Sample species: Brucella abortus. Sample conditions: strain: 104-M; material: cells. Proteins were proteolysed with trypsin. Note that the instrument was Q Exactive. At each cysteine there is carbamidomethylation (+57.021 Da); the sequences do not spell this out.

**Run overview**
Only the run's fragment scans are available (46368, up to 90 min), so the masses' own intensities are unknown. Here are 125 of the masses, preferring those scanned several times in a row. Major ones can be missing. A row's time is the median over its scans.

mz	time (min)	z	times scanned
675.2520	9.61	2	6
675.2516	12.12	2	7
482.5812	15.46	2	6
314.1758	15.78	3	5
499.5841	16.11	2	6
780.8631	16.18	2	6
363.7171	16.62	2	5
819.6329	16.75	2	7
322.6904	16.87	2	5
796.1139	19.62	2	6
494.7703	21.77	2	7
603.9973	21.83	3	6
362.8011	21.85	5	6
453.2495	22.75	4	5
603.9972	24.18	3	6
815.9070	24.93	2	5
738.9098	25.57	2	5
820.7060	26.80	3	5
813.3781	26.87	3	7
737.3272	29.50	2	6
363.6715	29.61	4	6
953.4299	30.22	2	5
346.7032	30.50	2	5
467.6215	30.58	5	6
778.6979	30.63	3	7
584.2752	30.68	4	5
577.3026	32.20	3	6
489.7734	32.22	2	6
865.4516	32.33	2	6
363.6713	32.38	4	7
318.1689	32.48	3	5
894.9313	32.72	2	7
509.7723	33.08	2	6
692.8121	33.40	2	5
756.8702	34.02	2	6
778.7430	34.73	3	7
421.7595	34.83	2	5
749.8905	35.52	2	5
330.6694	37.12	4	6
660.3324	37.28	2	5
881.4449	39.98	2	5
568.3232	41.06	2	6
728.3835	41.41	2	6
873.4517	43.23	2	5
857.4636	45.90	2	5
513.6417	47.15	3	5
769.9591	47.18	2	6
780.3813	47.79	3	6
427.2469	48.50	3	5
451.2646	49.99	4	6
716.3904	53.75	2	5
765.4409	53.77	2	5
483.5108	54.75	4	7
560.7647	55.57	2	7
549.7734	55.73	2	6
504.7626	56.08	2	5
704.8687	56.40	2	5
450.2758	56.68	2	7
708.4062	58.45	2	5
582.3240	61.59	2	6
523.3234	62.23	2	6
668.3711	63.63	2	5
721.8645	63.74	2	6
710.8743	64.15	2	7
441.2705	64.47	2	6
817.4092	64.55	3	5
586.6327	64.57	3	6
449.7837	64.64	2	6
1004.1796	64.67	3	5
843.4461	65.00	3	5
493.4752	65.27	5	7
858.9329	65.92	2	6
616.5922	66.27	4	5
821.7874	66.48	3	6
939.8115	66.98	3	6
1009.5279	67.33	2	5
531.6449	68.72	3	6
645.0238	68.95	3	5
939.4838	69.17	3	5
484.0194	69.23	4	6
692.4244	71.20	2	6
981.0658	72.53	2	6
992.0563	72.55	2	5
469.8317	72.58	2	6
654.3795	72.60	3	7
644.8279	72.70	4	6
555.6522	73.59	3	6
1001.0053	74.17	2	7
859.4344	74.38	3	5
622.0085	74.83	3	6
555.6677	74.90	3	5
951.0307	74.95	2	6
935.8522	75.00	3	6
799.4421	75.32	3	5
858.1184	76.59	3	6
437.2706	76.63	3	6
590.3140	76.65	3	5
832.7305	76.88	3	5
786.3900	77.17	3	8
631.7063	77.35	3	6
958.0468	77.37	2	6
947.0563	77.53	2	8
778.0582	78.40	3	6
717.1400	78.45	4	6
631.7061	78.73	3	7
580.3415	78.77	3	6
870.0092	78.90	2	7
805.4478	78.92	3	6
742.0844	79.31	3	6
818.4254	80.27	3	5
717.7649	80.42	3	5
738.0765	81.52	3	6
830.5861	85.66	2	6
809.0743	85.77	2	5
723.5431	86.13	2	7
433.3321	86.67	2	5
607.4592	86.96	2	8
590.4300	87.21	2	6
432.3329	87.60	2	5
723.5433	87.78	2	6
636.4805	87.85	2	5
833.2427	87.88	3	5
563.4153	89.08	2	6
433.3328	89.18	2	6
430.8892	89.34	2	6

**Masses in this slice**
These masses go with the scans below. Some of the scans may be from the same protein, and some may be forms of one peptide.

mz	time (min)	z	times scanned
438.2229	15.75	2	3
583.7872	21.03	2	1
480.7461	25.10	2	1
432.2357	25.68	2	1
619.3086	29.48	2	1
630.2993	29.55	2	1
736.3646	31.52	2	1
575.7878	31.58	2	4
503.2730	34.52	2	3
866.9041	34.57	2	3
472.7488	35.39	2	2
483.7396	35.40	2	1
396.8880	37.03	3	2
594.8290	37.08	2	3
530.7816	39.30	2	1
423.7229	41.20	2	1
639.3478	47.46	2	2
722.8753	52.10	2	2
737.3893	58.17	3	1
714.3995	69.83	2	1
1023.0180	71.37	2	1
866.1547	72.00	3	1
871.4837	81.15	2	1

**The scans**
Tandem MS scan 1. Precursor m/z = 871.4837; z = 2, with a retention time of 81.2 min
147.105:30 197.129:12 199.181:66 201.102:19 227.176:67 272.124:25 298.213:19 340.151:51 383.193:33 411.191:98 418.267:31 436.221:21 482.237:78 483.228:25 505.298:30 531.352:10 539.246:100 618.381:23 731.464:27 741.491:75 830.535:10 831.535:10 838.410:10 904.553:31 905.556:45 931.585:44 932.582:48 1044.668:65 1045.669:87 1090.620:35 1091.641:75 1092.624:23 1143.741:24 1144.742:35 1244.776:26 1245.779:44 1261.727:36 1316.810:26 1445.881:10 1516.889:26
Possible identities:
1) (pyro)-QIDAAGIWYPLIGTIK (prob. 0.99)
Identified fragments:
418.267	y4
531.352	y5
741.491	y7
904.553	y8
1090.620	y9
340.151	b3
411.191	b4
539.246	b6
838.410	b8
197.129	a2
383.193	a4

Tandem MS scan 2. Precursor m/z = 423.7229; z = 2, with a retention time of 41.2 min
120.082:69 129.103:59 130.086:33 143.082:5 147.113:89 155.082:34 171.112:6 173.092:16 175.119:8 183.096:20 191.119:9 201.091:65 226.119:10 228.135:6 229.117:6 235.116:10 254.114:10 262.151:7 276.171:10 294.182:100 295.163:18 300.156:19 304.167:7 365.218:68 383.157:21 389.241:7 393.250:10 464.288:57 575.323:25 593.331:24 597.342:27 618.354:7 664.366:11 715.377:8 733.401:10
Possible identities:
1) (pyro)-QAAEVAFK (prob. 0.99)
Identified fragments:
147.113	y1
294.182	y2
365.218	y3
464.288	y4
593.331	y5
664.366	y6
254.114	b3
383.157	b4
129.103	y1-H2O
130.086	y1-NH3
276.171	y2-H2O
575.323	y5-H2O
155.082	a2
226.119	a3
143.082	int AA
171.112	int VA
229.117	int EV
300.156	int AEV
120.082	imm F

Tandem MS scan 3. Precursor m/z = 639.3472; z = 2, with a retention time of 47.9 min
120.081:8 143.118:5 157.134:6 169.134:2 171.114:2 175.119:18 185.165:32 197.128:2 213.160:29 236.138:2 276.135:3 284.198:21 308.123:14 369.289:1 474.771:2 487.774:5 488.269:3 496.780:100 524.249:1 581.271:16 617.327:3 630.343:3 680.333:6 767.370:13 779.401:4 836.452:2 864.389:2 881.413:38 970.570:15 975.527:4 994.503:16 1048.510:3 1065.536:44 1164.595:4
Possible identities:
1) IVAINSVGFSDR (prob. 0.99)
Identified fragments:
175.119	y1
524.249	y4
581.271	y5
680.333	y6
767.370	y7
881.413	y8
994.503	y9
1065.536	y10
1164.595	y11
213.160	b2
284.198	b3
864.389	y8-NH3
1048.510	y10-NH3
185.165	a2
630.343	precursor-H2O++
143.118	int VA-CO
171.114	int VA
120.081	imm F

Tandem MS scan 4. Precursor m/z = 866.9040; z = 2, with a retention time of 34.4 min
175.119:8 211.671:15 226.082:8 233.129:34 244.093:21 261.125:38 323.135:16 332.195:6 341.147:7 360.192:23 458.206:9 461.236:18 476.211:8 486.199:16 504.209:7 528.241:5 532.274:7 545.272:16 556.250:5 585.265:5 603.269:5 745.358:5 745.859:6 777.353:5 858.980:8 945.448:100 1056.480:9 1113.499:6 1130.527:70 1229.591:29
Possible identities:
1) ENPYVGQPANMAAQDK (prob. 0.99)
Identified fragments:
461.236	y4
532.274	y5
777.353	y7
945.448	y9
1130.527	y11
1229.591	y12
745.358	y14++
244.093	b2
341.147	b3
504.209	b4
603.269	b5
1056.480	y10-NH3
1113.499	y11-NH3
226.082	b2-H2O
323.135	b3-H2O
486.199	b4-H2O
585.265	b5-H2O
476.211	a4
233.129	int PY-CO
261.125	int PY
360.192	int PYV
545.272	int PYVGQ
745.859	y14++ iso1

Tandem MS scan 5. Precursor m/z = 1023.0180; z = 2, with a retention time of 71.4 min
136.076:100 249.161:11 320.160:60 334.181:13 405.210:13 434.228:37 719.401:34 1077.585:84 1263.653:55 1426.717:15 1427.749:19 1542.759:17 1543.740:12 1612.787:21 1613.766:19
Possible identities:
1) VGYIADYWGTSITAIASEK (prob. 0.90)
Identified fragments:
434.228	y4
719.401	y7
1077.585	y11
1263.653	y12
1426.717	y13
1612.787	y15
320.160	b3
136.076	imm Y

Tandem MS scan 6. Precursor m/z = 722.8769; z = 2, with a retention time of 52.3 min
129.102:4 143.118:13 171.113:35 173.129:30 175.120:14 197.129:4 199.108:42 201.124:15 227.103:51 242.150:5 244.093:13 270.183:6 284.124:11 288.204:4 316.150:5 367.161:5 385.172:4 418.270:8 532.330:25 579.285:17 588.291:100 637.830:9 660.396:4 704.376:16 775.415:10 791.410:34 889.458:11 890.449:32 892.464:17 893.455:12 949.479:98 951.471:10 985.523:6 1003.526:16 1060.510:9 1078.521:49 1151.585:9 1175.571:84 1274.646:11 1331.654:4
Possible identities:
1) IGVPEGTSGDMLLR (prob. 0.99)
Identified fragments:
175.120	y1
288.204	y2
532.330	y4
704.376	y6
791.410	y7
892.464	y8
949.479	y9
1078.521	y10
1175.571	y11
588.291	y11++
1274.646	y12
637.830	y12++
1331.654	y13
171.113	b2
270.183	b3
1060.510	y10-H2O
579.285	y11-H2O++
143.118	a2
197.129	int VP
199.108	int PE-CO
227.103	int PE
284.124	int PEG
385.172	int PEGT

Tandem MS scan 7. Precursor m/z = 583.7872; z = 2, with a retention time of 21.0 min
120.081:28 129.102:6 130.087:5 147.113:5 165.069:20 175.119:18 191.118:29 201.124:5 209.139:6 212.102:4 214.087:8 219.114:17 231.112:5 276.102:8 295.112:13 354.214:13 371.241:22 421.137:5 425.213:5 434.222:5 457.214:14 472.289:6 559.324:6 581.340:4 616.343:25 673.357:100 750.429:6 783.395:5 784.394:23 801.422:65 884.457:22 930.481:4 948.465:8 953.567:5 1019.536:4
Possible identities:
1) AFM(ox)QGGSTPVR (prob. 0.99)
Identified fragments:
175.119	y1
371.241	y3
472.289	y4
559.324	y5
616.343	y6
673.357	y7
801.422	y8
948.465	y9
219.114	b2
354.214	y3-NH3
784.394	y8-NH3
884.457	y9-CH4SO
191.118	a2
276.102	int M(ox)Q
295.112	int FM(ox)
120.081	imm F

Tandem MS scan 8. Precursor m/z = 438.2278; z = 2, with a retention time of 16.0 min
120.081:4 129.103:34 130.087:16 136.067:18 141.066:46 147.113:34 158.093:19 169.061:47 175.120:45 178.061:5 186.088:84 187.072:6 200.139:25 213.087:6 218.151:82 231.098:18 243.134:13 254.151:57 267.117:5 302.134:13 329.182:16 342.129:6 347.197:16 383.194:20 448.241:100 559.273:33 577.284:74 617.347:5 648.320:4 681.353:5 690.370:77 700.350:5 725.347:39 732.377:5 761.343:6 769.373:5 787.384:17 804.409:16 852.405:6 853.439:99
Possible identities:
1) ANLETEAK (prob. 0.99)
Identified fragments:
147.113	y1
218.151	y2
347.197	y3
448.241	y4
577.284	y5
690.370	y6
804.409	y7
186.088	b2
129.103	y1-H2O
130.087	y1-NH3
200.139	y2-H2O
329.182	y3-H2O
559.273	y5-H2O
787.384	y7-NH3
169.061	b2-NH3
158.093	a2
213.087	int ET-H2O
231.098	int ET
243.134	int LE
302.134	int TEA

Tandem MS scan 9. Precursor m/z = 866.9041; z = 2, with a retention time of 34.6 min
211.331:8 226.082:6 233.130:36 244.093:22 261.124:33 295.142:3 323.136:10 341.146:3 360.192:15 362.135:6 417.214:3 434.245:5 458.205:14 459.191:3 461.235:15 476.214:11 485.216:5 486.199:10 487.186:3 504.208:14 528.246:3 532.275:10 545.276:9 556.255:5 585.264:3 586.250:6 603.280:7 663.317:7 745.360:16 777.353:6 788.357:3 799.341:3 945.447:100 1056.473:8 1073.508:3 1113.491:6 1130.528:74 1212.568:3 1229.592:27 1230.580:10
Same precursor as scan 4 and at about the same time. Shared peaks include that scan's b5, y4, y5, y7, y9, y11, y12 and y14++.
Possible identities:
1) ENPYVGQPANMAAQDK (prob. 0.99)
Identified fragments:
461.235	y4
532.275	y5
663.317	y6
777.353	y7
945.447	y9
1073.508	y10
1130.528	y11
1229.592	y12
745.360	y14++
244.093	b2
341.146	b3
504.208	b4
603.280	b5
788.357	b7
1056.473	y10-NH3
528.246	y10-H2O++
1113.491	y11-NH3
1212.568	y12-NH3
226.082	b2-H2O
323.136	b3-H2O
486.199	b4-H2O
487.186	b4-NH3
585.264	b5-H2O
586.250	b5-NH3
476.214	a4
233.130	int PY-CO
261.124	int PY
360.192	int PYV
417.214	int PYVG
485.216	int PANMA
545.276	int PYVGQ
556.255	int PANMAA

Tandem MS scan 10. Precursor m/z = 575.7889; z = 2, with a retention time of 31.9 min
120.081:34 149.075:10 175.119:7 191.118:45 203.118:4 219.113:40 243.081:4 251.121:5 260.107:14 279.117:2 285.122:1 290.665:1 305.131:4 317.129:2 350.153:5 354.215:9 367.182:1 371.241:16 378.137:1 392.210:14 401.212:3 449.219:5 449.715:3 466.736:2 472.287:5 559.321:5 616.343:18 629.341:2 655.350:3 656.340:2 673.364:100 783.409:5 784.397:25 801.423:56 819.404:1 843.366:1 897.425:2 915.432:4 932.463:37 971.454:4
Compared with scan 7, the neutral mass is about 16.00 Da lighter. Shared peaks include scan 7's b2, y1, y3, y4, y5, y6, y7 and y8. Moved by the same mass: that scan's y9 to 932.463.
Possible identities:
1) AFMQGGSTPVR (prob. 0.99)
Identified fragments:
175.119	y1
371.241	y3
472.287	y4
559.321	y5
616.343	y6
673.364	y7
801.423	y8
401.212	y8++
932.463	y9
466.736	y9++
219.113	b2
350.153	b3
354.215	y3-NH3
655.350	y7-H2O
656.340	y7-NH3
783.409	y8-H2O
784.397	y8-NH3
392.210	y8-H2O++
915.432	y9-NH3
191.118	a2
251.121	int FM-CO
260.107	int MQ
279.117	int FM
317.129	int MQG
120.081	imm F

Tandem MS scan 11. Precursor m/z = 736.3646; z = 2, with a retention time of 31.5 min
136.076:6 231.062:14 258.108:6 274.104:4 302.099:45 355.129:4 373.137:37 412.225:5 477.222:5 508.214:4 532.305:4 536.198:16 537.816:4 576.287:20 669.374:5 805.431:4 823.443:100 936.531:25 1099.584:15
Possible identities:
1) DDAAYLPGHGGAVTK (prob. 0.99)
Identified fragments:
532.305	y6
669.374	y7
823.443	y9
412.225	y9++
936.531	y10
1099.584	y11
231.062	b2
302.099	b3
373.137	b4
536.198	b5
805.431	y9-H2O
355.129	b4-H2O
274.104	a3
258.108	int DAA
477.222	int PGHGGA
136.076	imm Y

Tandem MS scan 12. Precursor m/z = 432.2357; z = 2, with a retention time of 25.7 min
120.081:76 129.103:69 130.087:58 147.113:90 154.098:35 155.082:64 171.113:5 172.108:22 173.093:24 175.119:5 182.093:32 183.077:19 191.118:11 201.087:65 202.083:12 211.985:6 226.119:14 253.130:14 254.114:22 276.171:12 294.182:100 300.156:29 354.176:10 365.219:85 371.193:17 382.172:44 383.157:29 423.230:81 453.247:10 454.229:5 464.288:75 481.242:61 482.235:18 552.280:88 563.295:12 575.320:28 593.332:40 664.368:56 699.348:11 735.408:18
Against scan 2, this peptide measures about 17.03 Da heavier. Recurring here: that scan's y1, y2, y3, y4, y5 and y6.
Possible identities:
1) QAAEVAFK (prob. 0.99)
Identified fragments:
147.113	y1
294.182	y2
365.219	y3
464.288	y4
593.332	y5
664.368	y6
735.408	y7
129.103	y1-H2O
130.087	y1-NH3
276.171	y2-H2O
575.320	y5-H2O
182.093	b2-H2O
183.077	b2-NH3
253.130	b3-H2O
254.114	b3-NH3
382.172	b4-H2O
383.157	b4-NH3
481.242	b5-H2O
552.280	b6-H2O
699.348	b7-H2O
172.108	a2
423.230	precursor-H2O++
171.113	int VA
173.093	int AE-CO
201.087	int AE
300.156	int AEV
371.193	int AAEV
120.081	imm F

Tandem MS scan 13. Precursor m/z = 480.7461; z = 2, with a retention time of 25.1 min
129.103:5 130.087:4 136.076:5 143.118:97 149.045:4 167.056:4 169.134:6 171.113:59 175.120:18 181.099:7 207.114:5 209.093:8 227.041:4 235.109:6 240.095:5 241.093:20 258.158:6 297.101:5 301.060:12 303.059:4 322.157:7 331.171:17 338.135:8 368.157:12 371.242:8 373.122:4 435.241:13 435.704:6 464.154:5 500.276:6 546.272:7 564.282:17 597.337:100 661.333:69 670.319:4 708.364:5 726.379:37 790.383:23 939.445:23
Possible identities:
1) AVEPELM(ox)R (prob. 0.99)
Identified fragments:
175.120	y1
322.157	y2
435.241	y3
564.282	y4
661.333	y5
331.171	y5++
790.383	y6
171.113	b2
258.158	y2-CH4SO
371.242	y3-CH4SO
546.272	y4-H2O
597.337	y5-CH4SO
726.379	y6-CH4SO
143.118	a2

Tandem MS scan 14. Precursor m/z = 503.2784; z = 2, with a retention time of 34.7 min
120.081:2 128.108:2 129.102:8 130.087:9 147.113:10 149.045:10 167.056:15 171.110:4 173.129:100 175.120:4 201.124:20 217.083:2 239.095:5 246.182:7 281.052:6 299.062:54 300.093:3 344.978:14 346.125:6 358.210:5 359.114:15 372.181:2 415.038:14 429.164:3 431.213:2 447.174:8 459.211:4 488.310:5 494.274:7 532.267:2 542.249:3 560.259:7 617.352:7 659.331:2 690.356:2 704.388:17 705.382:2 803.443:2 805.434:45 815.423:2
Possible identities:
1) SLTSEELVK (prob. 0.99)
Identified fragments:
147.113	y1
246.182	y2
488.310	y4
617.352	y5
704.388	y6
805.434	y7
201.124	b2
129.102	y1-H2O
130.087	y1-NH3
173.129	a2
494.274	precursor-H2O++
217.083	int SE
346.125	int SEE
431.213	int LTSE
447.174	int TSEE
459.211	int SEEL

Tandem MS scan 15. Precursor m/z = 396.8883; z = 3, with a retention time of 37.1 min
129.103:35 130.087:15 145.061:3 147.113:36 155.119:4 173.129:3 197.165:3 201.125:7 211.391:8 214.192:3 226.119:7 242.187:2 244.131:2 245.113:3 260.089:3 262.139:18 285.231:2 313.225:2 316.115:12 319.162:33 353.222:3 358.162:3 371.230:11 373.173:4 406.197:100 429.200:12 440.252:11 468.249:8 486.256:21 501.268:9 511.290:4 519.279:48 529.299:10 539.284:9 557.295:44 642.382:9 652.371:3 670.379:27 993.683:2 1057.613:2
Possible identities:
1) KLEDALLSGDK (prob. 0.99)
Identified fragments:
147.113	y1
262.139	y2
319.162	y3
406.197	y4
519.279	y5
242.187	b2
371.230	b3
486.256	b4
557.295	b5
670.379	b6
129.103	y1-H2O
130.087	y1-NH3
244.131	y2-H2O
245.113	y2-NH3
501.268	y5-H2O
353.222	b3-H2O
468.249	b4-H2O
539.284	b5-H2O
652.371	b6-H2O
214.192	a2
529.299	a5
642.382	a6
145.061	int SG
173.129	int LS-CO
201.125	int LS
260.089	int SGD
316.115	int EDA
358.162	int LED
373.173	int LSGD
429.200	int LEDA

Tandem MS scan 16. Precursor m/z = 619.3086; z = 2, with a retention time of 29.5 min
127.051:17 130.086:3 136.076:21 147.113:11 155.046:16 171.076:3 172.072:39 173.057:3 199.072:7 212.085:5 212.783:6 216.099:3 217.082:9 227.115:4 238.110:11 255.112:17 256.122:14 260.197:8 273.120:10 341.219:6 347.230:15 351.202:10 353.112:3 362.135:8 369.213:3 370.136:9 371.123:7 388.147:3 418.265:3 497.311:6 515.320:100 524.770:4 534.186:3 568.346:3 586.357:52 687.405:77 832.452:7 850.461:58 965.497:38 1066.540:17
Possible identities:
1) GNTDYTAPASIK (prob. 0.99)
Identified fragments:
147.113	y1
260.197	y2
347.230	y3
418.265	y4
515.320	y5
586.357	y6
687.405	y7
850.461	y8
965.497	y9
1066.540	y10
172.072	b2
273.120	b3
388.147	b4
130.086	y1-NH3
497.311	y5-H2O
568.346	y6-H2O
832.452	y8-H2O
524.770	y10-H2O++
155.046	b2-NH3
255.112	b3-H2O
370.136	b4-H2O
371.123	b4-NH3
534.186	b5-NH3
199.072	int TD-H2O
216.099	int NT
217.082	int TD
369.213	int PASI
136.076	imm Y

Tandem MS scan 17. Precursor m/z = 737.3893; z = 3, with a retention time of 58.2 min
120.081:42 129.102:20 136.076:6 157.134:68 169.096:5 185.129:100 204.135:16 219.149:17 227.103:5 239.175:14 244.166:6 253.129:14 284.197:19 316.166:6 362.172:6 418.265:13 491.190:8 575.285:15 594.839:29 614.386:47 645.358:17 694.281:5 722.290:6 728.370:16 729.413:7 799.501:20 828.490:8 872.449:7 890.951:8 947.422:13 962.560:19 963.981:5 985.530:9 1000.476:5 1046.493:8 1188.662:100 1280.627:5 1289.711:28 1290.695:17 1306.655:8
Possible identities:
1) ALVFDNNFTPEYGKPVTLGK (prob. 0.90)
Identified fragments:
204.135	y2
418.265	y4
614.386	y6
799.501	y8
962.560	y9
1188.662	y11
594.839	y11++
1289.711	y12
645.358	y12++
963.981	y17++
185.129	b2
284.197	b3
129.102	y1-H2O
157.134	a2
227.103	int PE
362.172	int VFD
491.190	int FDNN
575.285	int PEYGK
120.081	imm F
136.076	imm Y

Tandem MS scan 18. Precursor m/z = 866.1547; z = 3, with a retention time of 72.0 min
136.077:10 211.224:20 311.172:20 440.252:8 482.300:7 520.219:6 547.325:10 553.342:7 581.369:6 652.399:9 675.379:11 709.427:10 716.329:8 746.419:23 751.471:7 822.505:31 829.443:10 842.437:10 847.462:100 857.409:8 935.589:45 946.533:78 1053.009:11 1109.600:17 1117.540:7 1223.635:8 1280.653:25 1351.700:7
Possible identities:
1) APITGIVGILPVNAGNYVTAQTSIAR (prob. 0.99)
Identified fragments:
547.325	y5
675.379	y6
746.419	y7
847.462	y8
946.533	y9
1109.600	y10
1223.635	y11
1280.653	y12
1351.700	y13
440.252	b5
553.342	b6
652.399	b7
709.427	b8
822.505	b9
935.589	b10
829.443	y8-H2O
311.172	int PVN
482.300	int PITGI
581.369	int PITGIV
136.077	imm Y

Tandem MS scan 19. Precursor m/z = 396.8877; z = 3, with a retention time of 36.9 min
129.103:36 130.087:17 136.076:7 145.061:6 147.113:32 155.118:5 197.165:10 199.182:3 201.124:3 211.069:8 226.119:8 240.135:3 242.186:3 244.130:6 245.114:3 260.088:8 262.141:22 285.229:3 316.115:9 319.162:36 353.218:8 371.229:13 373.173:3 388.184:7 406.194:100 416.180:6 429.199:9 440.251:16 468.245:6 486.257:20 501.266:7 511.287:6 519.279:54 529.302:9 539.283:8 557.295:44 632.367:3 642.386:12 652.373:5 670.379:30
The same precursor as scan 15 and at about the same time. Recurring here: that scan's b4, b5, b6, y1, y2, y3, y4 and y5.
Possible identities:
1) KLEDALLSGDK (prob. 0.99)
Identified fragments:
147.113	y1
262.141	y2
319.162	y3
406.194	y4
519.279	y5
632.367	y6
242.186	b2
371.229	b3
486.257	b4
557.295	b5
670.379	b6
129.103	y1-H2O
130.087	y1-NH3
244.130	y2-H2O
245.114	y2-NH3
388.184	y4-H2O
501.266	y5-H2O
353.218	b3-H2O
468.245	b4-H2O
539.283	b5-H2O
652.373	b6-H2O
529.302	a5
642.386	a6
145.061	int SG
201.124	int LS
260.088	int SGD
316.115	int EDA
373.173	int LSGD
429.199	int LEDA

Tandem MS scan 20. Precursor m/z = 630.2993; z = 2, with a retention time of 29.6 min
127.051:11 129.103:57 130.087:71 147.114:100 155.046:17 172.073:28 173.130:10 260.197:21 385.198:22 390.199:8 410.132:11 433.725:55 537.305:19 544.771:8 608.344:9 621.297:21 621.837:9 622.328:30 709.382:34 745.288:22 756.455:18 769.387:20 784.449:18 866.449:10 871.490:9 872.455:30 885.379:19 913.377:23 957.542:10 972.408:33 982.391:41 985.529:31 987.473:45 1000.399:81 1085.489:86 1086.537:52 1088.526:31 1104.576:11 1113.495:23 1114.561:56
Possible identities: no peptide assigned

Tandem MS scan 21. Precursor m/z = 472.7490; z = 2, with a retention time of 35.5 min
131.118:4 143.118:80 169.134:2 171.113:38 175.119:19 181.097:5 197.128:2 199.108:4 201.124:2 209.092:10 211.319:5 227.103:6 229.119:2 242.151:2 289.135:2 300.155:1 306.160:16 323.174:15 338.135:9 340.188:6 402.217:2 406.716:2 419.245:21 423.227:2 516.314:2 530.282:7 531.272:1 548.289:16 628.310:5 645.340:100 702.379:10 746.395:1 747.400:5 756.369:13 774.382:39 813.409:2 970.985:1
Relative to scan 13, the neutral mass is about 15.99 Da lighter. Shared peaks include that scan's b2 and y1. Moved by the same mass, divided by the ion's charge: scan 13's y2 to 306.160, y3 to 419.245, y4 to 548.289, y5 to 645.340, y5++ to 323.174.
Possible identities:
1) AVEPELMR (prob. 0.99)
Identified fragments:
175.119	y1
306.160	y2
419.245	y3
548.289	y4
645.340	y5
323.174	y5++
774.382	y6
171.113	b2
300.155	b3
289.135	y2-NH3
402.217	y3-NH3
530.282	y4-H2O
628.310	y5-NH3
756.369	y6-H2O
143.118	a2
199.108	int EP-CO
201.124	int VE-CO
209.092	int EP-H2O
227.103	int EP
229.119	int VE
340.188	int PEL

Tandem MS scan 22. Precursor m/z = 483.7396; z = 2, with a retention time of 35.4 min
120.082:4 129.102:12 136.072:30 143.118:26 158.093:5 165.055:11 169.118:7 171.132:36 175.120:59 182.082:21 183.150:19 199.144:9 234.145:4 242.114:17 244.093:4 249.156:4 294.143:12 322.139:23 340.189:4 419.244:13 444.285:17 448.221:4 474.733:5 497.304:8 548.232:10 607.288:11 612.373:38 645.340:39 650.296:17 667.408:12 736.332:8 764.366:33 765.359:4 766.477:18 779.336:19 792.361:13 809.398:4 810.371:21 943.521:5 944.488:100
Possible identities:
1) MREMLMR (prob. 0.40)
2) AVEPELMR + a sodium ion in place of a proton (+21.982 Da) (site open) (prob. 0.20)
Different peptides fit this precursor.
Identified fragments, taking the likeliest candidate:
175.120	y1
419.244	y3
548.232	b4
792.361	b6
158.093	y1-NH3
764.366	a6
474.733	precursor-H2O++

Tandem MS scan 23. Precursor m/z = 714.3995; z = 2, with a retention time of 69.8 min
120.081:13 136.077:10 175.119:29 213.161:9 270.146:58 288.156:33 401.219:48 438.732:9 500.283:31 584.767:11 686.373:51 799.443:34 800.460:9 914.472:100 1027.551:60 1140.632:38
Possible identities:
1) STVLIDIWVPER (prob. 0.99)
Identified fragments:
175.119	y1
401.219	y3
500.283	y4
686.373	y5
799.443	y6
914.472	y7
1027.551	y8
1140.632	y9
288.156	b3
270.146	b3-H2O
213.161	int VL

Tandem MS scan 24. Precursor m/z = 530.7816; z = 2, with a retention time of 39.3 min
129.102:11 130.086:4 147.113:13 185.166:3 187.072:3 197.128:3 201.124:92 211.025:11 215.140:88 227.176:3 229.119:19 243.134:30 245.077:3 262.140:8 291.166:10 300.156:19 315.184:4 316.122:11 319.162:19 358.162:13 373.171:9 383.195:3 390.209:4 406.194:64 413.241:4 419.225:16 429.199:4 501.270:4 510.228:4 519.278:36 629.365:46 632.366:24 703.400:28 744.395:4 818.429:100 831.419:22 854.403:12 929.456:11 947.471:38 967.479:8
Against scan 19, this peptide measures about 128.09 Da lighter. Recurring here: that scan's y1, y2, y3, y4, y5 and y6. Moved by the same mass: that scan's b3 to 243.134 (b2 here), b4 to 358.162 (b3 here), b5 to 429.199 (b4 here).
Possible identities:
1) LEDALLSGDK (prob. 0.99)
Identified fragments:
147.113	y1
262.140	y2
319.162	y3
406.194	y4
519.278	y5
632.366	y6
703.400	y7
818.429	y8
947.471	y9
243.134	b2
358.162	b3
429.199	b4
129.102	y1-H2O
130.086	y1-NH3
501.270	y5-H2O
929.456	y9-H2O
215.140	a2
187.072	int DA
201.124	int LS
227.176	int LL
245.077	int ED
300.156	int DAL
373.171	int LSGD
413.241	int DALL
Another precursor seems to contribute: DLSDPLGASGK, charge 2, m/z 530.27; its peaks: b2 229.119, y3 291.166, y5 419.225, y7 629.365, y8 744.395, y9 831.419

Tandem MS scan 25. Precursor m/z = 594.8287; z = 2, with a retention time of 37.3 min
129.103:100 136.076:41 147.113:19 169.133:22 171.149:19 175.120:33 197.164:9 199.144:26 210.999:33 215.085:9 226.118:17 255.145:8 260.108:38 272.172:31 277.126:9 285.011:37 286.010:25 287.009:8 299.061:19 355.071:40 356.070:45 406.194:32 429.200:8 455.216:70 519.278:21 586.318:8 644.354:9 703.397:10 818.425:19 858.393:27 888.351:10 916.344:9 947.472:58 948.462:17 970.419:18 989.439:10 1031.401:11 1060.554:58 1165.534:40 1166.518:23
Same neutral mass as scan 15, in a different charge state and at about the same time. The peaks in common include scan 15's y1, y4 and y5.
Possible identities:
1) KLEDALLSGDK (prob. 0.99)
Identified fragments:
147.113	y1
406.194	y4
519.278	y5
703.397	y7
818.425	y8
947.472	y9
1060.554	y10
129.103	y1-H2O
586.318	precursor-NH3++
429.200	int LEDA

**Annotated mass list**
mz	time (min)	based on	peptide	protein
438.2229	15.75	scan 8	ANLETEAK	BruAb2_1122
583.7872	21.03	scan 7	AFM(ox)QGGSTPVR	Uncharacterized protein (Q57EX3)
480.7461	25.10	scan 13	AVEPELM(ox)R	rpsT
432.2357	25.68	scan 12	QAAEVAFK	rpsT
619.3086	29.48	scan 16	GNTDYTAPASIK	Uncharacterized protein (Q57EX3)
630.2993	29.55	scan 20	unknown	-
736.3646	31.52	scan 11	DDAAYLPGHGGAVTK	Metallo-beta-lactamase family protein (Q57EL8)
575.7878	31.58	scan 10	AFMQGGSTPVR	Uncharacterized protein (Q57EX3)
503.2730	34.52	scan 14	SLTSEELVK	BruAb2_1122
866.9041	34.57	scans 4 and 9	ENPYVGQPANMAAQDK	Uncharacterized protein (Q57EX3)
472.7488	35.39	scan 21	AVEPELMR	rpsT
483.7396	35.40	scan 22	MREMLMR (only a guess)	-
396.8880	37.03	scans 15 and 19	KLEDALLSGDK	rpsT
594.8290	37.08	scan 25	KLEDALLSGDK	rpsT
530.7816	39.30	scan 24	LEDALLSGDK	rpsT
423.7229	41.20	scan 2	(pyro)-QAAEVAFK	rpsT
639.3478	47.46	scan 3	IVAINSVGFSDR	BruAb2_1122
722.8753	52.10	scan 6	IGVPEGTSGDMLLR	BruAb2_1122
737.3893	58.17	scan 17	ALVFDNNFTPEYGKPVTLGK	Metallo-beta-lactamase family protein (Q57EL8)
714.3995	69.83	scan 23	STVLIDIWVPER	Transporter, hypothetical (Q57F79)
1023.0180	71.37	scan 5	VGYIADYWGTSITAIASEK	BruAb2_1122
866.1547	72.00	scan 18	APITGIVGILPVNAGNYVTAQTSIAR	Transporter, hypothetical (Q57F79)
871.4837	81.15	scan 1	(pyro)-QIDAAGIWYPLIGTIK	BruAb2_1122

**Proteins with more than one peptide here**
- Scans 1, 3, 5, 6, 8 and 14: 6 peptides of Putative binding protein BruAb2_1122 (BruAb2_1122, Q576E1). These scans cover residues 29-47, 97-108, 126-139, 170-185, 258-265 and 269-277 of its 319 residues.
- Scans 2, 12, 13, 15, 19, 21, 24 and 25: 4 peptides of Small ribosomal subunit protein bS20 (rpsT, Q57A81). These scans cover residues 34-60 of its 88 residues.
- Scans 4, 7, 9, 10 and 16: 3 peptides of Uncharacterized protein (BruAb1_0414, Q57EX3). These scans cover residues 33-71 of its 90 residues.
- Scans 11 and 17: 2 peptides of Metallo-beta-lactamase family protein (BruAb1_0527, Q57EL8). These scans cover residues 2-21 and 206-220 of its 301 residues.
- Scans 18 and 23: 2 peptides of Transporter, hypothetical (BruAb1_0302, Q57F79). These scans cover residues 185-210 and 215-226 of its 383 residues.